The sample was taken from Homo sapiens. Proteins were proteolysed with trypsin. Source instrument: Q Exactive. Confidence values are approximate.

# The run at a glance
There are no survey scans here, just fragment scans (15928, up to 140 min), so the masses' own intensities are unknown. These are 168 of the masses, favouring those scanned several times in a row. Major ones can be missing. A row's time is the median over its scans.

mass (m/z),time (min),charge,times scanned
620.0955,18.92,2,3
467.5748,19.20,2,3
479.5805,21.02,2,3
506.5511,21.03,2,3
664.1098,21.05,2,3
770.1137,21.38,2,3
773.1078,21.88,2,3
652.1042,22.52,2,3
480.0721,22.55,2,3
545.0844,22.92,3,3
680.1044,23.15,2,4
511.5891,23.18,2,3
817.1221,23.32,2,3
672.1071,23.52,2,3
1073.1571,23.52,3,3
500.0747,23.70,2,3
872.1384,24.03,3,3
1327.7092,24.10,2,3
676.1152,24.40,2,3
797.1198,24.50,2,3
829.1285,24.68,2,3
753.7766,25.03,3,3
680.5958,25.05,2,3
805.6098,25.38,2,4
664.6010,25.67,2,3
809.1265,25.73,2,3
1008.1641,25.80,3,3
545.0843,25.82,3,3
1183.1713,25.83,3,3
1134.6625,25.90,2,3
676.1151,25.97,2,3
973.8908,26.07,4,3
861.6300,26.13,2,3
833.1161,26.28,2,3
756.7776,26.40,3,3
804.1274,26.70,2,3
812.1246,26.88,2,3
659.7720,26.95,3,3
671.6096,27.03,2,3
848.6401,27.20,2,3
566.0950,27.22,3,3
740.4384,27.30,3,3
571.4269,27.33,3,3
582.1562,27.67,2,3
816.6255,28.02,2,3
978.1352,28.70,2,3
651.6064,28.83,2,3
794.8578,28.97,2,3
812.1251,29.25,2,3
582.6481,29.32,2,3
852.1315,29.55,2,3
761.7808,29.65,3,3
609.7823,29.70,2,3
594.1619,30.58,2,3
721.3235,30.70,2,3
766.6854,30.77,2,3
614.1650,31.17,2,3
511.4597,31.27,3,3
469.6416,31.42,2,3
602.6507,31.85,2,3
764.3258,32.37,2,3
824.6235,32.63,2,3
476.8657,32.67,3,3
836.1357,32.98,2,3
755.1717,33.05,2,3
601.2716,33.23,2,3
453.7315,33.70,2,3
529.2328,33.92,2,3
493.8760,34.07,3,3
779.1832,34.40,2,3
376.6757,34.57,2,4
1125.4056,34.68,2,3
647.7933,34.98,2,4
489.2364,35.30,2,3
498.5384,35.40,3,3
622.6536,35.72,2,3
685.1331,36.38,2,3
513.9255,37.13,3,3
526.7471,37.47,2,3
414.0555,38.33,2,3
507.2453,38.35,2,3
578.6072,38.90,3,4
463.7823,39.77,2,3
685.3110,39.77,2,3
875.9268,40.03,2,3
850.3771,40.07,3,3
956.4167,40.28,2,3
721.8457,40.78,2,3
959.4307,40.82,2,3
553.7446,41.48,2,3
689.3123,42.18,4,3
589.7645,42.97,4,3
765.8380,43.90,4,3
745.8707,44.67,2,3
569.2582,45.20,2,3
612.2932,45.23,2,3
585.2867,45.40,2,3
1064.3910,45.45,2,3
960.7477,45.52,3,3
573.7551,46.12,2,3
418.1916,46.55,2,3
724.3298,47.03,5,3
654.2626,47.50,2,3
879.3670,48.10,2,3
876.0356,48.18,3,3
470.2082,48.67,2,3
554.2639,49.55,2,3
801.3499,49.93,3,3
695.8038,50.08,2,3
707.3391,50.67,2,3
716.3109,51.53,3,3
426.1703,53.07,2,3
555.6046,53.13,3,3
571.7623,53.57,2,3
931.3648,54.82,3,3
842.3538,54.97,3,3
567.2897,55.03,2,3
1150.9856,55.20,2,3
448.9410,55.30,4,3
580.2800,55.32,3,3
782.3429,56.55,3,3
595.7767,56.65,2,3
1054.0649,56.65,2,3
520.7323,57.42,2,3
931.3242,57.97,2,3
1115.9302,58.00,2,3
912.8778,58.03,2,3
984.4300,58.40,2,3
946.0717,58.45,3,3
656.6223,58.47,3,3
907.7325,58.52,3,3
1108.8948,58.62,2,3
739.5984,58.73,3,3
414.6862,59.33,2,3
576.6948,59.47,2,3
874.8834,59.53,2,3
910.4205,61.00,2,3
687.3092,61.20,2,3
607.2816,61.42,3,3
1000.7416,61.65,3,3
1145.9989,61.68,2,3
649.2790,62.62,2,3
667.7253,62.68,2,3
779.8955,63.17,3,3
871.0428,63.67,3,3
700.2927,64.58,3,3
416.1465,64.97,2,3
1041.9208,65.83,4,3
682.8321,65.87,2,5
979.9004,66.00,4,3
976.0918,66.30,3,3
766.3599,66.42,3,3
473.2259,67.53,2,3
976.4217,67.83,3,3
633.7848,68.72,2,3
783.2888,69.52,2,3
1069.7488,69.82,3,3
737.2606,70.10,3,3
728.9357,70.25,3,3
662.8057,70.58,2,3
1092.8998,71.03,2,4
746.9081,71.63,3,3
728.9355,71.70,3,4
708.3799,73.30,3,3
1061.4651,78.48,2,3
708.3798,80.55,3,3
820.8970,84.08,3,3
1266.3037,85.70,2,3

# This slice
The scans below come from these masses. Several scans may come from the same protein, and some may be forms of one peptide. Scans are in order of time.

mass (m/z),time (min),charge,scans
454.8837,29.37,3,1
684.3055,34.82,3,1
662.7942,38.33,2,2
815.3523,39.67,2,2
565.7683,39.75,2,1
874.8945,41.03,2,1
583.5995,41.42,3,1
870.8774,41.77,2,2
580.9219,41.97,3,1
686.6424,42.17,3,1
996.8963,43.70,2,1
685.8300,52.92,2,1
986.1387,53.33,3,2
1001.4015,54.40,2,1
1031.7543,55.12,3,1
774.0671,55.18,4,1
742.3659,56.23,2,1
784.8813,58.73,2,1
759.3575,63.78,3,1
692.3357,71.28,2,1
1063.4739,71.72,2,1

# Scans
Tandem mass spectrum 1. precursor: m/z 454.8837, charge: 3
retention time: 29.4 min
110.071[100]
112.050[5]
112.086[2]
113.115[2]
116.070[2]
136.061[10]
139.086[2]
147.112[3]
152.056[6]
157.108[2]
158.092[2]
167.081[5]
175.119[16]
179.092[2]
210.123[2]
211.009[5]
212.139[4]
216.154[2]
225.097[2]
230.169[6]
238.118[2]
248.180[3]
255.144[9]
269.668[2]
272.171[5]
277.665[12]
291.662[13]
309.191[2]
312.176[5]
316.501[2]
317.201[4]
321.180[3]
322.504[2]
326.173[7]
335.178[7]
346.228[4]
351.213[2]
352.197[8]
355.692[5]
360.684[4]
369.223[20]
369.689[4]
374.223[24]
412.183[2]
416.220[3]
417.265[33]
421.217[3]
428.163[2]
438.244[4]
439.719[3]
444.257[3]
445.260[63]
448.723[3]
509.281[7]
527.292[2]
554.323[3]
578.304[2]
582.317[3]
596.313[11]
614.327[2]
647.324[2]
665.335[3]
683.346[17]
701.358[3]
Assigned peaks:
imm. H	110.071
b3	445.260
a3	417.265
b2	374.223
y3	369.223
y7-H3PO4	683.346
y1	175.119
b4++	291.662
y6-H3PO4	596.313
y2-NH3	255.144
y3-NH3	352.197
y5-H2O	509.281
b5-H2O++	326.173
b5++	335.178
whole tag	230.169
y2	272.171
b1	317.201
b6-H3PO4++	369.689
a2	346.228
y4-H2O	438.244
b8-H3PO4++	448.723
a4	554.323
b4	582.317
imm. R-NH3	112.086
y1-NH3	158.092
y3-H2O	351.213
y5	527.292
int. HS	225.097
y1-H2O	157.108
Putative peptide: (tmt)-SGAHSS(ph)ASPPR
Probability correct: 65%
Alternatives: (tmt)-SGAHS(ph)SASPPR (30%)
Too few site-determining ions to place the modification firmly.

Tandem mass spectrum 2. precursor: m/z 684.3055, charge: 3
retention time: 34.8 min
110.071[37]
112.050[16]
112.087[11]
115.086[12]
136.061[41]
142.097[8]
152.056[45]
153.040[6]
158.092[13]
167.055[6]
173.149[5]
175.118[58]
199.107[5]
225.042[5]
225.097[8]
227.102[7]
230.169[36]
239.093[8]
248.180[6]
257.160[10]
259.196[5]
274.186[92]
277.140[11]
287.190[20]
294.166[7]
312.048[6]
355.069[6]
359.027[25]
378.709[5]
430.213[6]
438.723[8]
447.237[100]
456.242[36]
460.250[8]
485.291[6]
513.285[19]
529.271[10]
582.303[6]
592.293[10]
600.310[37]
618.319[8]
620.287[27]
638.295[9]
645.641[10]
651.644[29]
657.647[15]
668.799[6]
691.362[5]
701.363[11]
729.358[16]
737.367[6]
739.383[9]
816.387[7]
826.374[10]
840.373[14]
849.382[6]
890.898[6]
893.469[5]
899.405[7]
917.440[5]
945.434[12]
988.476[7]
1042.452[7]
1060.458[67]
Assigned peaks:
y8-H3PO4++	447.237
y2	274.186
b8	1060.458
y1	175.118
b4	600.310
imm. H	110.071
whole tag	230.169
prec-H3PO4+++	651.644
b1	287.190
b3	513.285
b5	729.358
b14-H3PO4++	840.373
y1-NH3	158.092
b7	945.434
a5	701.363
imm. R-NH3	112.087
y2-NH3	257.160
y5-H3PO4	529.271
y4	460.250
b6	816.387
int. PE	227.102
int. HR	294.166
b8-H2O	1042.452
b10-NH3++	668.799
b4-H2O	582.303
a3	485.291
y7-H3PO4++	378.709
a1	259.196
a7	917.440
int. PE-CO	199.107
y8-H3PO4	893.469
Putative peptide: (tmt)-GPESESEDHRAS(ph)GEVR
Probability correct: 99%

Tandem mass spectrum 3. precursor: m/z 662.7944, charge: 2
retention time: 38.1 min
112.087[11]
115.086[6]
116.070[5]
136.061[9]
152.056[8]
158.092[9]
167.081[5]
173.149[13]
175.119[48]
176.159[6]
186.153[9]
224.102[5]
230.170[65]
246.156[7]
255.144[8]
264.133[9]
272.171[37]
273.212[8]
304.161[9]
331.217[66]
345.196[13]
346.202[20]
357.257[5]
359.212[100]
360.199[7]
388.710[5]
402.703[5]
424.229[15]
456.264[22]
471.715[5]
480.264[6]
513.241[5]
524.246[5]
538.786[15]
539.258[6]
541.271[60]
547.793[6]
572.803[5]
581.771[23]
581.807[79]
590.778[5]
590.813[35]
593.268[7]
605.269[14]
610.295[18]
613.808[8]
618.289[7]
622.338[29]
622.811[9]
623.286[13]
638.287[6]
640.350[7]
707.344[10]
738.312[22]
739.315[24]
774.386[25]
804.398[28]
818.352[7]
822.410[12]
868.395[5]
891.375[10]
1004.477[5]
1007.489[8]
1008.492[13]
Assigned peaks:
b1	359.212
a1	331.217
whole tag	230.170
y5-CH4SO	541.271
y1	175.119
b4-H3PO4	622.338
b2	456.264
y5	605.269
imm. R-NH3	112.087
y1-NH3	158.092
y2	304.161
prec-H3PO4++	613.808
y8-H3PO4	868.395
Putative peptide: (tmt)-EPPS(ph)PGM(ox)ER
Probability correct: 99%

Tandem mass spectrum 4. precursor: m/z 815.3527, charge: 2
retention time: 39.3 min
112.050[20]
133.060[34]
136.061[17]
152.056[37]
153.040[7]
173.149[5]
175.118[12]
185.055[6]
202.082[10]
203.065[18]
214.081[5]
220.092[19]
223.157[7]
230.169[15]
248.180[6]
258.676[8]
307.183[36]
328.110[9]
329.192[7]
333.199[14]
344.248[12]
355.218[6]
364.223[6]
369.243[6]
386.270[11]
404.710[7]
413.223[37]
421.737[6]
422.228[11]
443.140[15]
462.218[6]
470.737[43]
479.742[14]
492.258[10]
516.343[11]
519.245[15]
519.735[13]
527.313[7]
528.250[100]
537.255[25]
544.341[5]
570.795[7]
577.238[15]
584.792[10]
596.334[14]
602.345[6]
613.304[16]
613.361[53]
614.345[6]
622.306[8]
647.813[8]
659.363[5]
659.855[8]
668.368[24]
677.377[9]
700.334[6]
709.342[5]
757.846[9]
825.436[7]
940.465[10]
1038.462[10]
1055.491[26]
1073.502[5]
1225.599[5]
Assigned peaks:
b8-H3PO4++	528.250
b4-H3PO4	613.361
b7-H3PO4++	470.737
b6-H3PO4++	413.223
y1	133.060
b8-H3PO4	1055.491
y2	220.092
y2-NH3	203.065
b10-H3PO4++	613.304
b8++	577.238
whole tag	230.169
int. PDDD	443.140
b7++	519.735
b1	386.270
a3	516.343
b9-H3PO4++	584.792
b7-H3PO4	940.465
y2-H2O	202.082
b7	1038.462
b3-NH3	527.313
b6-H3PO4	825.436
b6++	462.218
b12-H3PO4++	700.334
b10-H3PO4	1225.599
b3	544.341
Putative peptide: (tmt)-RSAS(ph)PDDDLGSSN
Probability correct: 99%

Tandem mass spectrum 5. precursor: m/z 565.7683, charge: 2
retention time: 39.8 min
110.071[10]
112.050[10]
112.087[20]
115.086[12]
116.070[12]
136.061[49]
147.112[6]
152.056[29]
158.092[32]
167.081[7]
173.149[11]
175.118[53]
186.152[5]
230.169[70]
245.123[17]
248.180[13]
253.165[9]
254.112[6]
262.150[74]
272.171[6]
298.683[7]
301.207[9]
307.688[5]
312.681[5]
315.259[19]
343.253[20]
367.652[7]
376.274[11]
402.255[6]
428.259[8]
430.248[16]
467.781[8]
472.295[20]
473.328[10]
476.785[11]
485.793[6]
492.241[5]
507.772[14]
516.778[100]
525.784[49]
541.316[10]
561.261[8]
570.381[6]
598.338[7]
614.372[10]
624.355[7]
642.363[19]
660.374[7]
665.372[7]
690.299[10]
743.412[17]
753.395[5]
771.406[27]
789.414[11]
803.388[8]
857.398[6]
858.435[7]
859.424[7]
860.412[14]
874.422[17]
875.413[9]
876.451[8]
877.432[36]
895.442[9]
Assigned peaks:
prec-H3PO4++	516.778
y2	262.150
whole tag	230.169
y1	175.118
y1-NH3	158.092
b5-H3PO4	771.406
b1	343.253
b2	472.295
imm. R-NH3	112.087
b4-H3PO4	642.363
a1	315.259
y2-NH3	245.123
b3-H3PO4	541.316
y6-H3PO4	690.299
y5-H3PO4	561.261
b6-H3PO4	858.435
y4	492.241
Putative peptide: (tmt)-LES(ph)TESR
Probability correct: 95%

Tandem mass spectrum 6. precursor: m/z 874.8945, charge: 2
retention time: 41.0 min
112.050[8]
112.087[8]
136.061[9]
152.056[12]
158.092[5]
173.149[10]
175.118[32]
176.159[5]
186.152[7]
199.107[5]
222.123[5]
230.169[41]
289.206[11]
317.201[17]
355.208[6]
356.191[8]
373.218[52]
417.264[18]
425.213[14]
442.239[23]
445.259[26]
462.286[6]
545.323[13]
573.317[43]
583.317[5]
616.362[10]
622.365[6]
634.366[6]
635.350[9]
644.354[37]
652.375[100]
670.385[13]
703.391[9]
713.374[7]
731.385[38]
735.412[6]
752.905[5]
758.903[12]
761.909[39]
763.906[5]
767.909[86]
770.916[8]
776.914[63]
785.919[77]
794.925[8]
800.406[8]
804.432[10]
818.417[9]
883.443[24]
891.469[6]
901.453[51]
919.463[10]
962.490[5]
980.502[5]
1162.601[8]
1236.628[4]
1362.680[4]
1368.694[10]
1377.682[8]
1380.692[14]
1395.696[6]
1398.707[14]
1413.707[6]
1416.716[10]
Assigned peaks:
y6-H3PO4	652.375
y3	373.218
b8-H3PO4	901.453
b4	573.317
whole tag	230.169
b6	731.385
b5	644.354
y1	175.118
b3	445.259
y4-H3PO4	442.239
a3	417.264
b1	317.201
a4	545.323
a1	289.206
a5	616.362
a6	703.391
b7	818.417
b7-H2O	800.406
y3-NH3	356.191
imm. R-NH3	112.087
b6-H2O	713.374
y3-H2O	355.208
y1-NH3	158.092
int. PT	199.107
Putative peptide: (tmt)-SGAQASST(ph)PLS(ph)PTR
Probability correct: 98%

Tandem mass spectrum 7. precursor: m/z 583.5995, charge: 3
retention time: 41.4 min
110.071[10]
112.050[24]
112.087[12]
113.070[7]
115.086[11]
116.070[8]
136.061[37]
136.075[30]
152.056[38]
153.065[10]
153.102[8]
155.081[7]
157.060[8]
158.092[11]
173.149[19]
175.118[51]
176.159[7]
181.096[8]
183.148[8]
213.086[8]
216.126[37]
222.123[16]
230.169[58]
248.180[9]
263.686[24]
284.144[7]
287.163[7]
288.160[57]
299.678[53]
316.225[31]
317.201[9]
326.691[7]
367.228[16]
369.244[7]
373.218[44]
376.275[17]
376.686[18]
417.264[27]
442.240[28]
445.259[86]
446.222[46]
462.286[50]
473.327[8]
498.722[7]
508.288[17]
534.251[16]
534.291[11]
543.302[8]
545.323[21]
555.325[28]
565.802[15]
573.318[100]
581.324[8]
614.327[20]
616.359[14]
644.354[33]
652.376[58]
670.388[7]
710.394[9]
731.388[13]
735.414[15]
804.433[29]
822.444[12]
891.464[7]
Same neutral mass as scan 6, at another charge and at about the same time. Recurring here: that scan's b1, b3, b4, b5, b6, y1 and y3.
Assigned peaks:
b4	573.318
b3	445.259
whole tag	230.169
y6-H3PO4	652.376
y1	175.118
y3	373.218
b5	644.354
y5-H3PO4	555.325
y4-H3PO4	442.240
a3	417.264
a4	545.323
a5	616.359
b6	731.388
imm. R-NH3	112.087
y1-NH3	158.092
b1	317.201
y6-H3PO4++	326.691
Putative peptide: (tmt)-SGAQASST(ph)PLS(ph)PTR
Probability correct: 75%
Alternatives: (tmt)-SGAQASS(ph)TPLS(ph)PTR (20%)
Too few site-determining ions to place the modification firmly.

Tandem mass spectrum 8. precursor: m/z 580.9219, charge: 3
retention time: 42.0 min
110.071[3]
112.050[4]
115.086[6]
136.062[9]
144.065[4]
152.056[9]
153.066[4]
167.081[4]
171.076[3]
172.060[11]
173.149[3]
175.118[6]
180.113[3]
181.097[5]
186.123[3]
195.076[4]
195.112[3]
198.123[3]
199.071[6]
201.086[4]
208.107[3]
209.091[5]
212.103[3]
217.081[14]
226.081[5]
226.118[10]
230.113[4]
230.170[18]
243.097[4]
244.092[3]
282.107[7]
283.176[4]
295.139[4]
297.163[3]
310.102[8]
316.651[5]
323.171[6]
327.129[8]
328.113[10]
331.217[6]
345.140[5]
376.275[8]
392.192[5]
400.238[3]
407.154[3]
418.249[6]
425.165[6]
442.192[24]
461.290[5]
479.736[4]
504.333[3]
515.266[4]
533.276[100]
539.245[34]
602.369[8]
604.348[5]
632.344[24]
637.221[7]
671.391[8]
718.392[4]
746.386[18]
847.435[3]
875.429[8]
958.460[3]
Assigned peaks:
b3	533.276
y5-H3PO4	539.245
y4-H3PO4	442.192
b4	632.344
b5	746.386
whole tag	230.170
y2-H3PO4	217.081
int. QP	226.118
b6	875.429
y5	637.221
b1	331.217
b2	418.249
int. QPP	323.171
y3-H3PO4	345.140
a4	604.348
int. NE-H2O	226.081
b3-H2O	515.266
a5	718.392
int. TQ	230.113
b7-H2O	958.460
a6	847.435
int. NE	244.092
int. TQ-H2O	212.103
b2-H2O	400.238
int. PP	195.112
int. QP-CO	198.123
Putative peptide: (tmt)-TSDVNETQPPQS(ph)E
Probability correct: 98%

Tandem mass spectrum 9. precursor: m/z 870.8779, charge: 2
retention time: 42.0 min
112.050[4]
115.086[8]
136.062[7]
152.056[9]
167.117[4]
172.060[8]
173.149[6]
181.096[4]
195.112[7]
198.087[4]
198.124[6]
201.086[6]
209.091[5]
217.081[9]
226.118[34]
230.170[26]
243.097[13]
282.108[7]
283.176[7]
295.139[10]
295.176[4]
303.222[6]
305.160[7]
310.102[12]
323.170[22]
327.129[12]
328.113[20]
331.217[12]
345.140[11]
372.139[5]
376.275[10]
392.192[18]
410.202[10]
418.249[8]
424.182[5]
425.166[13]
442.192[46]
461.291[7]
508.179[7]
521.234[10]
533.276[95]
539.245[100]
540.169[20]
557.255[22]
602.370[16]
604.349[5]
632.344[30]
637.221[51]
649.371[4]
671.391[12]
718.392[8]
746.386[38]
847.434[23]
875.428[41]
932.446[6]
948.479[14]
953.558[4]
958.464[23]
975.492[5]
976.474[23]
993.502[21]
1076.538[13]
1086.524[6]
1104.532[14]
Same neutral mass as scan 8, in a different charge state and at about the same time. Shared peaks include scan 8's b1, b2, b3, b4, b5, b6 and y5.
Assigned peaks:
y5-H3PO4	539.245
b3	533.276
y5	637.221
y4-H3PO4	442.192
b6	875.428
b5	746.386
int. QP	226.118
b4	632.344
whole tag	230.170
b7	976.474
b7-H2O	958.464
a6	847.434
int. QPP	323.170
y4	540.169
b8	1104.532
a7	948.479
a8	1076.538
b1	331.217
y3-H3PO4	345.140
y2-H3PO4	217.081
a5	718.392
b2	418.249
int. PP	195.112
b8-H2O	1086.524
a1	303.222
int. QP-CO	198.124
a4	604.349
int. PP-CO	167.117
Putative peptide: (tmt)-TSDVNETQPPQS(ph)E
Probability correct: 99%

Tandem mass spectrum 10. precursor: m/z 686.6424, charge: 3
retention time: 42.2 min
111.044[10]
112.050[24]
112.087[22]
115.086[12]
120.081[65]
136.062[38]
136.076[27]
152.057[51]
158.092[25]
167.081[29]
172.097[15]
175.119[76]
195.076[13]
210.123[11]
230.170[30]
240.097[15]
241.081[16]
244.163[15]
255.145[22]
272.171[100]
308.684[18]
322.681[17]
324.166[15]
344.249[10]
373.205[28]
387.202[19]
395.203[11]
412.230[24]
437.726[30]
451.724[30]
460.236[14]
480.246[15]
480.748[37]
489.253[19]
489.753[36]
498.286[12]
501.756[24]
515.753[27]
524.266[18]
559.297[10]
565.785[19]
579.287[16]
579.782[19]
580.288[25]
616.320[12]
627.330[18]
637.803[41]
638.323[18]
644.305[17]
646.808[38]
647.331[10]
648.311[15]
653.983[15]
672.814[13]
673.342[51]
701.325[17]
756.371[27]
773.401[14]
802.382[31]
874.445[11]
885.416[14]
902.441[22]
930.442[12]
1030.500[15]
Assigned peaks:
y2	272.171
y1	175.119
imm. F	120.081
y7-H3PO4	673.342
y8-H3PO4	802.382
whole tag	230.170
b5++	451.724
b4-NH3	756.371
b6++	515.753
b7++ 13C	580.288
y1-NH3	158.092
y4-H3PO4	412.230
y2-NH3	255.145
imm. R-NH3	112.087
b5	902.441
b7++	579.782
b4++	387.202
b3-NH3	627.330
b8++	644.305
b10++	701.325
b3++	322.681
prec-H3PO4+++	653.983
b6	1030.500
b5-NH3	885.416
b4	773.401
b9++	672.814
y9-H3PO4	930.442
b2-NH3	498.286
y6-H3PO4	616.320
a5	874.445
y5-H3PO4	559.297
Putative peptide: (tmt)-REEEEQQEGGFAS(ph)PR
Probability correct: 99%

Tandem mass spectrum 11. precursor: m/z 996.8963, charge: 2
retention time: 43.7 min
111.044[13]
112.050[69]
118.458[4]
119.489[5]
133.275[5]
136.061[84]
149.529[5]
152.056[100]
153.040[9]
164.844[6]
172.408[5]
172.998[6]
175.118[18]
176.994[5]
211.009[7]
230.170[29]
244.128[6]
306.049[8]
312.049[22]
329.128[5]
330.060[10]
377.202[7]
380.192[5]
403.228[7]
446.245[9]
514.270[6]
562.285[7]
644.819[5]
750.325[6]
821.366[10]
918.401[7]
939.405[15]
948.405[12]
Assigned peaks:
whole tag	230.170
y1	175.118
b6	821.366
b2	446.245
y7	918.401
y3	403.228
b5	750.325
y4-H2O	514.270
Putative peptide: (tmt)-SEC(cam)SGASS(ph)PEC(cam)EVER
Probability correct: 70%
Alternatives: (tmt)-SEC(cam)SGAS(ph)SPEC(cam)EVER (15%)
Too few site-determining ions to place the modification firmly.

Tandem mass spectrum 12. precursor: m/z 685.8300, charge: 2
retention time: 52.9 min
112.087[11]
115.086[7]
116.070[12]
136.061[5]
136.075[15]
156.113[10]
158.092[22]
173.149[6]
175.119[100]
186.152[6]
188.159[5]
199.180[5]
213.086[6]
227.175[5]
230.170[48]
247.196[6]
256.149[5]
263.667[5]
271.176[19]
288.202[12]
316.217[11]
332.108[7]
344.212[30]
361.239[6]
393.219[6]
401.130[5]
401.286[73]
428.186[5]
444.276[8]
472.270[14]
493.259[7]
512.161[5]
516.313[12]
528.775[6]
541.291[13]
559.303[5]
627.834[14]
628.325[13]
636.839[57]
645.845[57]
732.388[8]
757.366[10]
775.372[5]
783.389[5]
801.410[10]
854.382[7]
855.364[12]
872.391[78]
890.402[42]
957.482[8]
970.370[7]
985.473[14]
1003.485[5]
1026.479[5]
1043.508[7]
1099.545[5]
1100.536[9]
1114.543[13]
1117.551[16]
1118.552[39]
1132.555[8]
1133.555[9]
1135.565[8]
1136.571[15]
Assigned peaks:
y1	175.119
b6-H3PO4	872.391
y3	401.286
prec-H3PO4++	636.839
whole tag	230.170
b1	344.212
y1-NH3	158.092
y2-NH3	271.176
b2	472.270
b7-H3PO4	985.473
b3-H3PO4	541.291
b4-H3PO4	628.325
y2	288.202
y4	516.313
a1	316.217
imm. R-NH3	112.087
b5-H3PO4	757.366
y7-H3PO4	801.410
y6	732.388
a2	444.276
b6	970.370
int. SED	332.108
int. IL-CO	199.180
int. IL	227.175
Putative peptide: (tmt)-NQS(ph)SEDILR
Probability correct: 70%
Alternatives: (tmt)-NQSS(ph)EDILR (25%)
Too few site-determining ions to place the modification firmly.

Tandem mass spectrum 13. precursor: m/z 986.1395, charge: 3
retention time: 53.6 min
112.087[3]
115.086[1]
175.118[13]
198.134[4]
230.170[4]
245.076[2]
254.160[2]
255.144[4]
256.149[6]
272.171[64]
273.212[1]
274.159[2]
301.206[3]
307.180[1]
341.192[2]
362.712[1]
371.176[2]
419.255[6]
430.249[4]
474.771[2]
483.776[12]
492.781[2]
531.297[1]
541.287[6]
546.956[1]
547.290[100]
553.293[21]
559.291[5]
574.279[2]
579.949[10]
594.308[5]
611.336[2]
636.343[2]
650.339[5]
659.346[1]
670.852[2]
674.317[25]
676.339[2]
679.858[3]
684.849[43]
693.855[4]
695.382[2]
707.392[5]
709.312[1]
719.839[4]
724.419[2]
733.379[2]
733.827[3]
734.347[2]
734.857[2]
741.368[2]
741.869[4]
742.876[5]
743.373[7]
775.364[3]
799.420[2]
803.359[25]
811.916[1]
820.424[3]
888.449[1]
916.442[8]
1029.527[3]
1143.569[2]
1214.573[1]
Assigned peaks:
b2	547.290
y1	175.118
b10++	741.869
whole tag	230.170
imm. R-NH3	112.087
y5	531.297
Putative peptide: (tmt)-MWTYMRSAEPSVFTRT(ph)TAEGVAR
Probability correct: 10%
Alternatives: (tmt)-MWTYMRSAEPSVFTRTT(ph)AEGVAR (10%); (tmt)-MWTYMRSAEPS(ph)VFTRTTAEGVAR (10%); (tmt)-MWTYMRSAEPSVFT(ph)RTTAEGVAR (10%)
Too few site-determining ions to place the modification firmly.

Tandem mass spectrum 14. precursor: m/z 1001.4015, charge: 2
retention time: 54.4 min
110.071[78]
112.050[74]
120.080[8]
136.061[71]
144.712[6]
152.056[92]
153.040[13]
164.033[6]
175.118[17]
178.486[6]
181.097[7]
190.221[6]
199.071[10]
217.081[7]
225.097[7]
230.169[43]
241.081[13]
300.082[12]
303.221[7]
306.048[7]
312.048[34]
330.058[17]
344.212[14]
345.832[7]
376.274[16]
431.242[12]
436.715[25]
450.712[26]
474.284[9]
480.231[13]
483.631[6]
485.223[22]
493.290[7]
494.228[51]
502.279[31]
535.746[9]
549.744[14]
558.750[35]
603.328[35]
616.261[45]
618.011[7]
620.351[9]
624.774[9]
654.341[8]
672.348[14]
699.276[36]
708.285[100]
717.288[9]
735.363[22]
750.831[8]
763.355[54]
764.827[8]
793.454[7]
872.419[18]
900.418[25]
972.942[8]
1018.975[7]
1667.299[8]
Assigned peaks:
b11-H3PO4++	708.285
imm. H	110.071
b5	763.355
b7++	494.228
b9++	616.261
whole tag	230.169
b4	603.328
b8++	558.750
b3	502.279
b6	900.418
a5	735.363
b7-H2O++	485.223
a6	872.419
b8-H2O++	549.744
b1	344.212
b2	431.242
int. SE-H2O	199.071
a3	474.284
b12-H3PO4++	764.827
int. SE	217.081
int. HS	225.097
Putative peptide: (tmt)-NSATC(cam)HSEDS(ph)DLEID
Probability correct: 90%
Alternatives: (tmt)-NSATC(cam)HS(ph)EDSDLEID (10%)
Too few site-determining ions to place the modification firmly.

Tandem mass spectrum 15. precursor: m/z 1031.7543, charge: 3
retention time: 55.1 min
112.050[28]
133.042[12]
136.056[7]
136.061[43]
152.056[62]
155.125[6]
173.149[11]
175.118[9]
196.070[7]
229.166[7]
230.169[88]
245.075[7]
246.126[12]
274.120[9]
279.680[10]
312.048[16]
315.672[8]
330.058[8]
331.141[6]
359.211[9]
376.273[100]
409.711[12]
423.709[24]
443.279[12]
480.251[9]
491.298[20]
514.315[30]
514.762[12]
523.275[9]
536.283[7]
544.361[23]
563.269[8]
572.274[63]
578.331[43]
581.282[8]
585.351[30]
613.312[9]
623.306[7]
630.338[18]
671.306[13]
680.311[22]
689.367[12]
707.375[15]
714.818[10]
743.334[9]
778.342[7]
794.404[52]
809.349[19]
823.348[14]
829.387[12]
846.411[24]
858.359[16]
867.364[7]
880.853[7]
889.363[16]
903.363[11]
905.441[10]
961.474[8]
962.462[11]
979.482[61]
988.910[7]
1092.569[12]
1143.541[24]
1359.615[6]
Assigned peaks:
y1	376.273
whole tag	230.169
b8-H3PO4++	572.274
y7	979.482
y5	794.404
y3	578.331
b5	846.411
b8-H3PO4	1143.541
b5++	423.709
b10-H3PO4++	680.311
y2	491.298
b3	630.338
y4	707.375
b5-NH3	829.387
y8	1092.569
y4-H2O	689.367
imm. C(cam)	133.042
int. C(cam)L-CO	246.126
b7-H3PO4++	514.762
y7-NH3	962.462
y6-NH3	905.441
b1	359.211
b3-NH3	613.312
b6++	480.251
int. C(cam)L	274.120
b3++	315.672
y7-H2O	961.474
int. C(cam)LG	331.141
b10-H3PO4	1359.615
Putative peptide: (tmt)-ERDSELS(ph)DTDS(ph)GC(cam)C(cam)LGQSESDK(tmt)
Probability correct: 98%

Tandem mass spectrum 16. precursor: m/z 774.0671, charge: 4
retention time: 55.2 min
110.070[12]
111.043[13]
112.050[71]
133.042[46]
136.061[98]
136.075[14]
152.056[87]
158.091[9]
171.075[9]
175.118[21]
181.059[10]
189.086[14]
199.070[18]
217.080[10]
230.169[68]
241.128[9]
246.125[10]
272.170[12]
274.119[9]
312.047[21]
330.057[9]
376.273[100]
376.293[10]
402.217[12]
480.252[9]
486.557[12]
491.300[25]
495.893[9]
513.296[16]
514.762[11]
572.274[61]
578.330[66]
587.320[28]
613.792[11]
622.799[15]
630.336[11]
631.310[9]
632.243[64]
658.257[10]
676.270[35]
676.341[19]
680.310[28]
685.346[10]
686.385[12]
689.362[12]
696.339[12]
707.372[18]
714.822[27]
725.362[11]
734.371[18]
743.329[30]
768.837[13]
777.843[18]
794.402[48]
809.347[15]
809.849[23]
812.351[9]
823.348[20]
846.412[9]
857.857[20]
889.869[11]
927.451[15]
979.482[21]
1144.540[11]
Same neutral mass as scan 15, at another charge and at about the same time. The peaks in common include that scan's b5, b6++, y1, y2, y3, y4, y5 and y7.
Assigned peaks:
y1	376.273
whole tag	230.169
y3	578.330
b8-H3PO4++	572.274
y5	794.402
imm. C(cam)	133.042
b10-H3PO4++	680.310
y2	491.300
y7	979.482
y4	707.372
b9-H3PO4++	622.799
y4-H2O	689.362
b3	630.336
b7-H3PO4++	514.762
b5	846.412
b6++	480.252
Putative peptide: (tmt)-ERDSELS(ph)DTDS(ph)GC(cam)C(cam)LGQSESDK(tmt)
Probability correct: 95%

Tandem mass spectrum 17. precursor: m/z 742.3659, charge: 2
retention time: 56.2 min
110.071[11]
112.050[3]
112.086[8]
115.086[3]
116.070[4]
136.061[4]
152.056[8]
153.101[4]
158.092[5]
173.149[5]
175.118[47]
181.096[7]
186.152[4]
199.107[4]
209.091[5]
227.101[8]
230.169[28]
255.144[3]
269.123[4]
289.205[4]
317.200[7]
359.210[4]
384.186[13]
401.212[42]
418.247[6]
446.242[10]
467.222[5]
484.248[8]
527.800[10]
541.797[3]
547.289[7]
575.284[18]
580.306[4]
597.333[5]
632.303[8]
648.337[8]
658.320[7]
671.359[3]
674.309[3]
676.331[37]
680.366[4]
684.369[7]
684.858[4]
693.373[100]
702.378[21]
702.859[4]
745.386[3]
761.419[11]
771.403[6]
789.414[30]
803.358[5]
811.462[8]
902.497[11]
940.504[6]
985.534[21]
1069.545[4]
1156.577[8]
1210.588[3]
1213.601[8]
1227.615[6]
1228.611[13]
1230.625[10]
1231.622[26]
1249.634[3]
Assigned peaks:
prec-H3PO4++	693.373
y1	175.118
y3	401.212
b4	676.331
b5	789.414
whole tag	230.169
b7-H3PO4	985.534
b3	575.284
y3-NH3	384.186
b6	902.497
a5	761.419
b2	446.242
int. PE	227.101
y4-H3PO4	484.248
y7-H3PO4	811.462
a4	648.337
imm. R-NH3	112.086
a3	547.289
b1	317.200
b4-H2O	658.320
y8-H3PO4	940.504
b5-H2O	771.403
a2	418.247
int. PE-H2O	209.091
y1-NH3	158.092
y5-H3PO4	597.333
int. PE-CO	199.107
y9-H3PO4	1069.545
a1	289.205
Putative peptide: (tmt)-SEETLLT(ph)PER
Probability correct: 99%

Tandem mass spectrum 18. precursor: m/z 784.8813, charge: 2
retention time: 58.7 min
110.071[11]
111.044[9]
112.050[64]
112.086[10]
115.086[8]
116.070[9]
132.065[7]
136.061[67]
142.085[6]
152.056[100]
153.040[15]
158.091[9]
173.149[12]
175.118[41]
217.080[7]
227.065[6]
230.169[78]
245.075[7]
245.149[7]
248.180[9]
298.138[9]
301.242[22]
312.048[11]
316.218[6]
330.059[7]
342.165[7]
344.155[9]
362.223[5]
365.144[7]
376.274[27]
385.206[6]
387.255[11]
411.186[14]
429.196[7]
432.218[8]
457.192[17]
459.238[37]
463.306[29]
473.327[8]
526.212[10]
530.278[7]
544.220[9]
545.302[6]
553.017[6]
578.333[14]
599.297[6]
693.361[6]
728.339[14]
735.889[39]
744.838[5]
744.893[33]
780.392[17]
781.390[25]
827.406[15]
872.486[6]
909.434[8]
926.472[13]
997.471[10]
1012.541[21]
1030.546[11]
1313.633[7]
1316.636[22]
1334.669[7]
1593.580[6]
Assigned peaks:
whole tag	230.169
y1	175.118
prec-H3PO4++	735.889
b2	459.238
y10-H3PO4	1012.541
b6-H3PO4	827.406
b5-H3PO4	728.339
b7-H3PO4	926.472
imm. R-NH3	112.086
y1-NH3	158.091
y3-NH3	344.155
y4	432.218
b3	530.278
y5	545.302
y8	872.486
b4-H3PO4	599.297
a1	316.218
Putative peptide: (tmt)-NDAS(ph)EVVLAGER
Probability correct: 99%

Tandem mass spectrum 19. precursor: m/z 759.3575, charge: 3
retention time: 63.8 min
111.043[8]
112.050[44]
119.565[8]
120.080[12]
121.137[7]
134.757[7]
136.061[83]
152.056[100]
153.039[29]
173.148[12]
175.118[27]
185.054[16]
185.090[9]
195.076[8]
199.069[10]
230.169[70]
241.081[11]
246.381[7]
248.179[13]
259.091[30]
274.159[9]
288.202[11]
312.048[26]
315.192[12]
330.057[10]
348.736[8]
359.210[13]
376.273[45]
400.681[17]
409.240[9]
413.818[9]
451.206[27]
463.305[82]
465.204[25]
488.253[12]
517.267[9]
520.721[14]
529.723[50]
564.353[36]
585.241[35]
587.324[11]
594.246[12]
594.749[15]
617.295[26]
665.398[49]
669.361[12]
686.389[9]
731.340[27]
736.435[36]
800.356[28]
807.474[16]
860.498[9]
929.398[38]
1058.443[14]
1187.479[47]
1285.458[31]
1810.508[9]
Assigned peaks:
y2	463.305
whole tag	230.169
y4	665.398
b8-H3PO4	1187.479
y1	376.273
b6-H3PO4	929.398
y5	736.435
y3	564.353
b8	1285.458
b5-H3PO4	800.356
b4	731.340
b3	617.295
y6	807.474
b7-H3PO4	1058.443
b1	359.210
b2	488.253
y7-H2O	860.498
Putative peptide: (tmt)-EEENS(ph)EEELAAATTSK(tmt)
Probability correct: 99%

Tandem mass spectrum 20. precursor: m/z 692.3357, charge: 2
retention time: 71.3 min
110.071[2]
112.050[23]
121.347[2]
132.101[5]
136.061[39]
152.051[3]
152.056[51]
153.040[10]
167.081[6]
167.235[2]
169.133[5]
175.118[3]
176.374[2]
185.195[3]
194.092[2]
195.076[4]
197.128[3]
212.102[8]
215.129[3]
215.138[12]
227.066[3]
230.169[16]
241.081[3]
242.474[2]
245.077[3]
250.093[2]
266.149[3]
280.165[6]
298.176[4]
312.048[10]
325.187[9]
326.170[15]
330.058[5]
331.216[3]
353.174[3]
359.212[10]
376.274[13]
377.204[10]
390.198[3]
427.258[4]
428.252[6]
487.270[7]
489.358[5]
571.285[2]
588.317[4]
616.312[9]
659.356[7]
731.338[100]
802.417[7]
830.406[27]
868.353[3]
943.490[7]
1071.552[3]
Assigned peaks:
b4	731.338
b5	830.406
whole tag	230.169
y2-H3PO4	215.138
b1	359.212
b3	616.312
a5	802.417
b6	943.490
b2	487.270
y1	132.101
a3	588.317
b7	1071.552
a1	331.216
Putative peptide: (tmt)-EQEDVLQT(ph)L
Probability correct: 99%

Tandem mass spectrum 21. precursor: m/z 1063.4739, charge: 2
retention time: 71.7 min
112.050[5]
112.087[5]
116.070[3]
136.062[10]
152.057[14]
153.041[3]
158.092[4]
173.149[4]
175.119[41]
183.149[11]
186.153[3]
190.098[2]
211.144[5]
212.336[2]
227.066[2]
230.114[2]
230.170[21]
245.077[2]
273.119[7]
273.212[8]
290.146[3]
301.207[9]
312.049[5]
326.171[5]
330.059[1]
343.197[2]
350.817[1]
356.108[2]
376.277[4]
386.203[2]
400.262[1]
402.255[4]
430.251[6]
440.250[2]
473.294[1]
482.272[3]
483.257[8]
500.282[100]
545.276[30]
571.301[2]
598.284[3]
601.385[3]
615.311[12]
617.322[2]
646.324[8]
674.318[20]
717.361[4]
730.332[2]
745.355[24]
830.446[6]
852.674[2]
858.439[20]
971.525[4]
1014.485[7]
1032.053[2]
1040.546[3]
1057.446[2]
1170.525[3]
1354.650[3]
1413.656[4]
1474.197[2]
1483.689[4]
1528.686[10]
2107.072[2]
Assigned peaks:
y4	500.282
y1	175.119
b3	545.276
b5	745.355
whole tag	230.170
b6	858.439
b4	674.318
y5	615.311
int. PI-CO	183.149
b12-H3PO4	1528.686
b1	301.207
a1	273.212
y4-NH3	483.257
a4	646.324
y2-NH3	273.119
prec-H3PO4++	1014.485
b2	430.251
a6	830.446
int. DPI	326.171
imm. R-NH3	112.087
int. PI	211.144
b7	971.525
b11-H3PO4	1413.656
a2	402.255
y1-NH3	158.092
y13-H3PO4	1483.689
a5	717.361
b8-H3PO4	1040.546
y4-H2O	482.272
y2	290.146
y10-H3PO4	1170.525
y12-H3PO4	1354.650
y5-NH3	598.284
y9-H3PO4	1057.446
y3-NH3	386.203
y6	730.332
int. ED-H2O	227.066
int. ED	245.077
Putative peptide: (tmt)-AEDEALLS(ph)EEDDPIDR
Probability correct: 99%

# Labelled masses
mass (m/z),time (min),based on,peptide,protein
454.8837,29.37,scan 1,(tmt)-SGAHSS(ph)ASPPR (site uncertain),NELFE
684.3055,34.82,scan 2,(tmt)-GPESESEDHRAS(ph)GEVR,PRKDC
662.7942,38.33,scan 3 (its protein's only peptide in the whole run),(tmt)-EPPS(ph)PGM(ox)ER,RRP1 (rests on one peptide)
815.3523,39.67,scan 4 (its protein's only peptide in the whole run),(tmt)-RSAS(ph)PDDDLGSSN,SMAP (rests on one peptide)
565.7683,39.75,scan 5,(tmt)-LES(ph)TESR,LMNA
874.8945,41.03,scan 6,(tmt)-SGAQASST(ph)PLS(ph)PTR,LMNA
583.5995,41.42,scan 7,(tmt)-SGAQASST(ph)PLS(ph)PTR (site uncertain),LMNA
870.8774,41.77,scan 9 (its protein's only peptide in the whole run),(tmt)-TSDVNETQPPQS(ph)E,MYH10 (rests on one peptide)
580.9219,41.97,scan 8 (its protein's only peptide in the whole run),(tmt)-TSDVNETQPPQS(ph)E,MYH10 (rests on one peptide)
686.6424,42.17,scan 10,(tmt)-REEEEQQEGGFAS(ph)PR,UHRF1
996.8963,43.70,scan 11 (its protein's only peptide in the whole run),(tmt)-SEC(cam)SGASS(ph)PEC(cam)EVER (site uncertain),SH3BP5 (rests on one peptide)
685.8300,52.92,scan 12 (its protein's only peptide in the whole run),(tmt)-NQS(ph)SEDILR (site uncertain),TP53BP2 (rests on one peptide)
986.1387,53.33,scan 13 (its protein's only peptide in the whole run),(tmt)-MWTYMRSAEPSVFTRT(ph)TAEGVAR (only a guess),"GRIA4, if the peptide is right (rests on one peptide)"
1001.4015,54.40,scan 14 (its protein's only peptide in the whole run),(tmt)-NSATC(cam)HSEDS(ph)DLEID (site uncertain),PDCL (rests on one peptide)
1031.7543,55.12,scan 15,(tmt)-ERDSELS(ph)DTDS(ph)GC(cam)C(cam)LGQSESDK(tmt),UHRF1
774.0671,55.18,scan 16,(tmt)-ERDSELS(ph)DTDS(ph)GC(cam)C(cam)LGQSESDK(tmt),UHRF1
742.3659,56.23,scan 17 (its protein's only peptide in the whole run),(tmt)-SEETLLT(ph)PER,ARHGAP11A (rests on one peptide)
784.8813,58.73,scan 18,(tmt)-NDAS(ph)EVVLAGER,UHRF1
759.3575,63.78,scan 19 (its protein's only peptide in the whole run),(tmt)-EEENS(ph)EEELAAATTSK(tmt),MYBL2 (rests on one peptide)
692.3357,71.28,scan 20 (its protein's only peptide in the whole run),(tmt)-EQEDVLQT(ph)L,IFNGR2 (rests on one peptide)
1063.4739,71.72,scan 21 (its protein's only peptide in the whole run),(tmt)-AEDEALLS(ph)EEDDPIDR,NOTCH2 (rests on one peptide)

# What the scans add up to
- Scans 5, 6 and 7: 2 peptides of Prelamin-A/C (LMNA, P02545). These scans cover residues 12-25 and 421-427 of its 664 residues.
- Scans 10, 15, 16 and 18: 3 peptides of E3 ubiquitin-protein ligase UHRF1 (UHRF1, Q96T88). These scans cover residues 85-106, 365-376 and 627-641 of its 793 residues.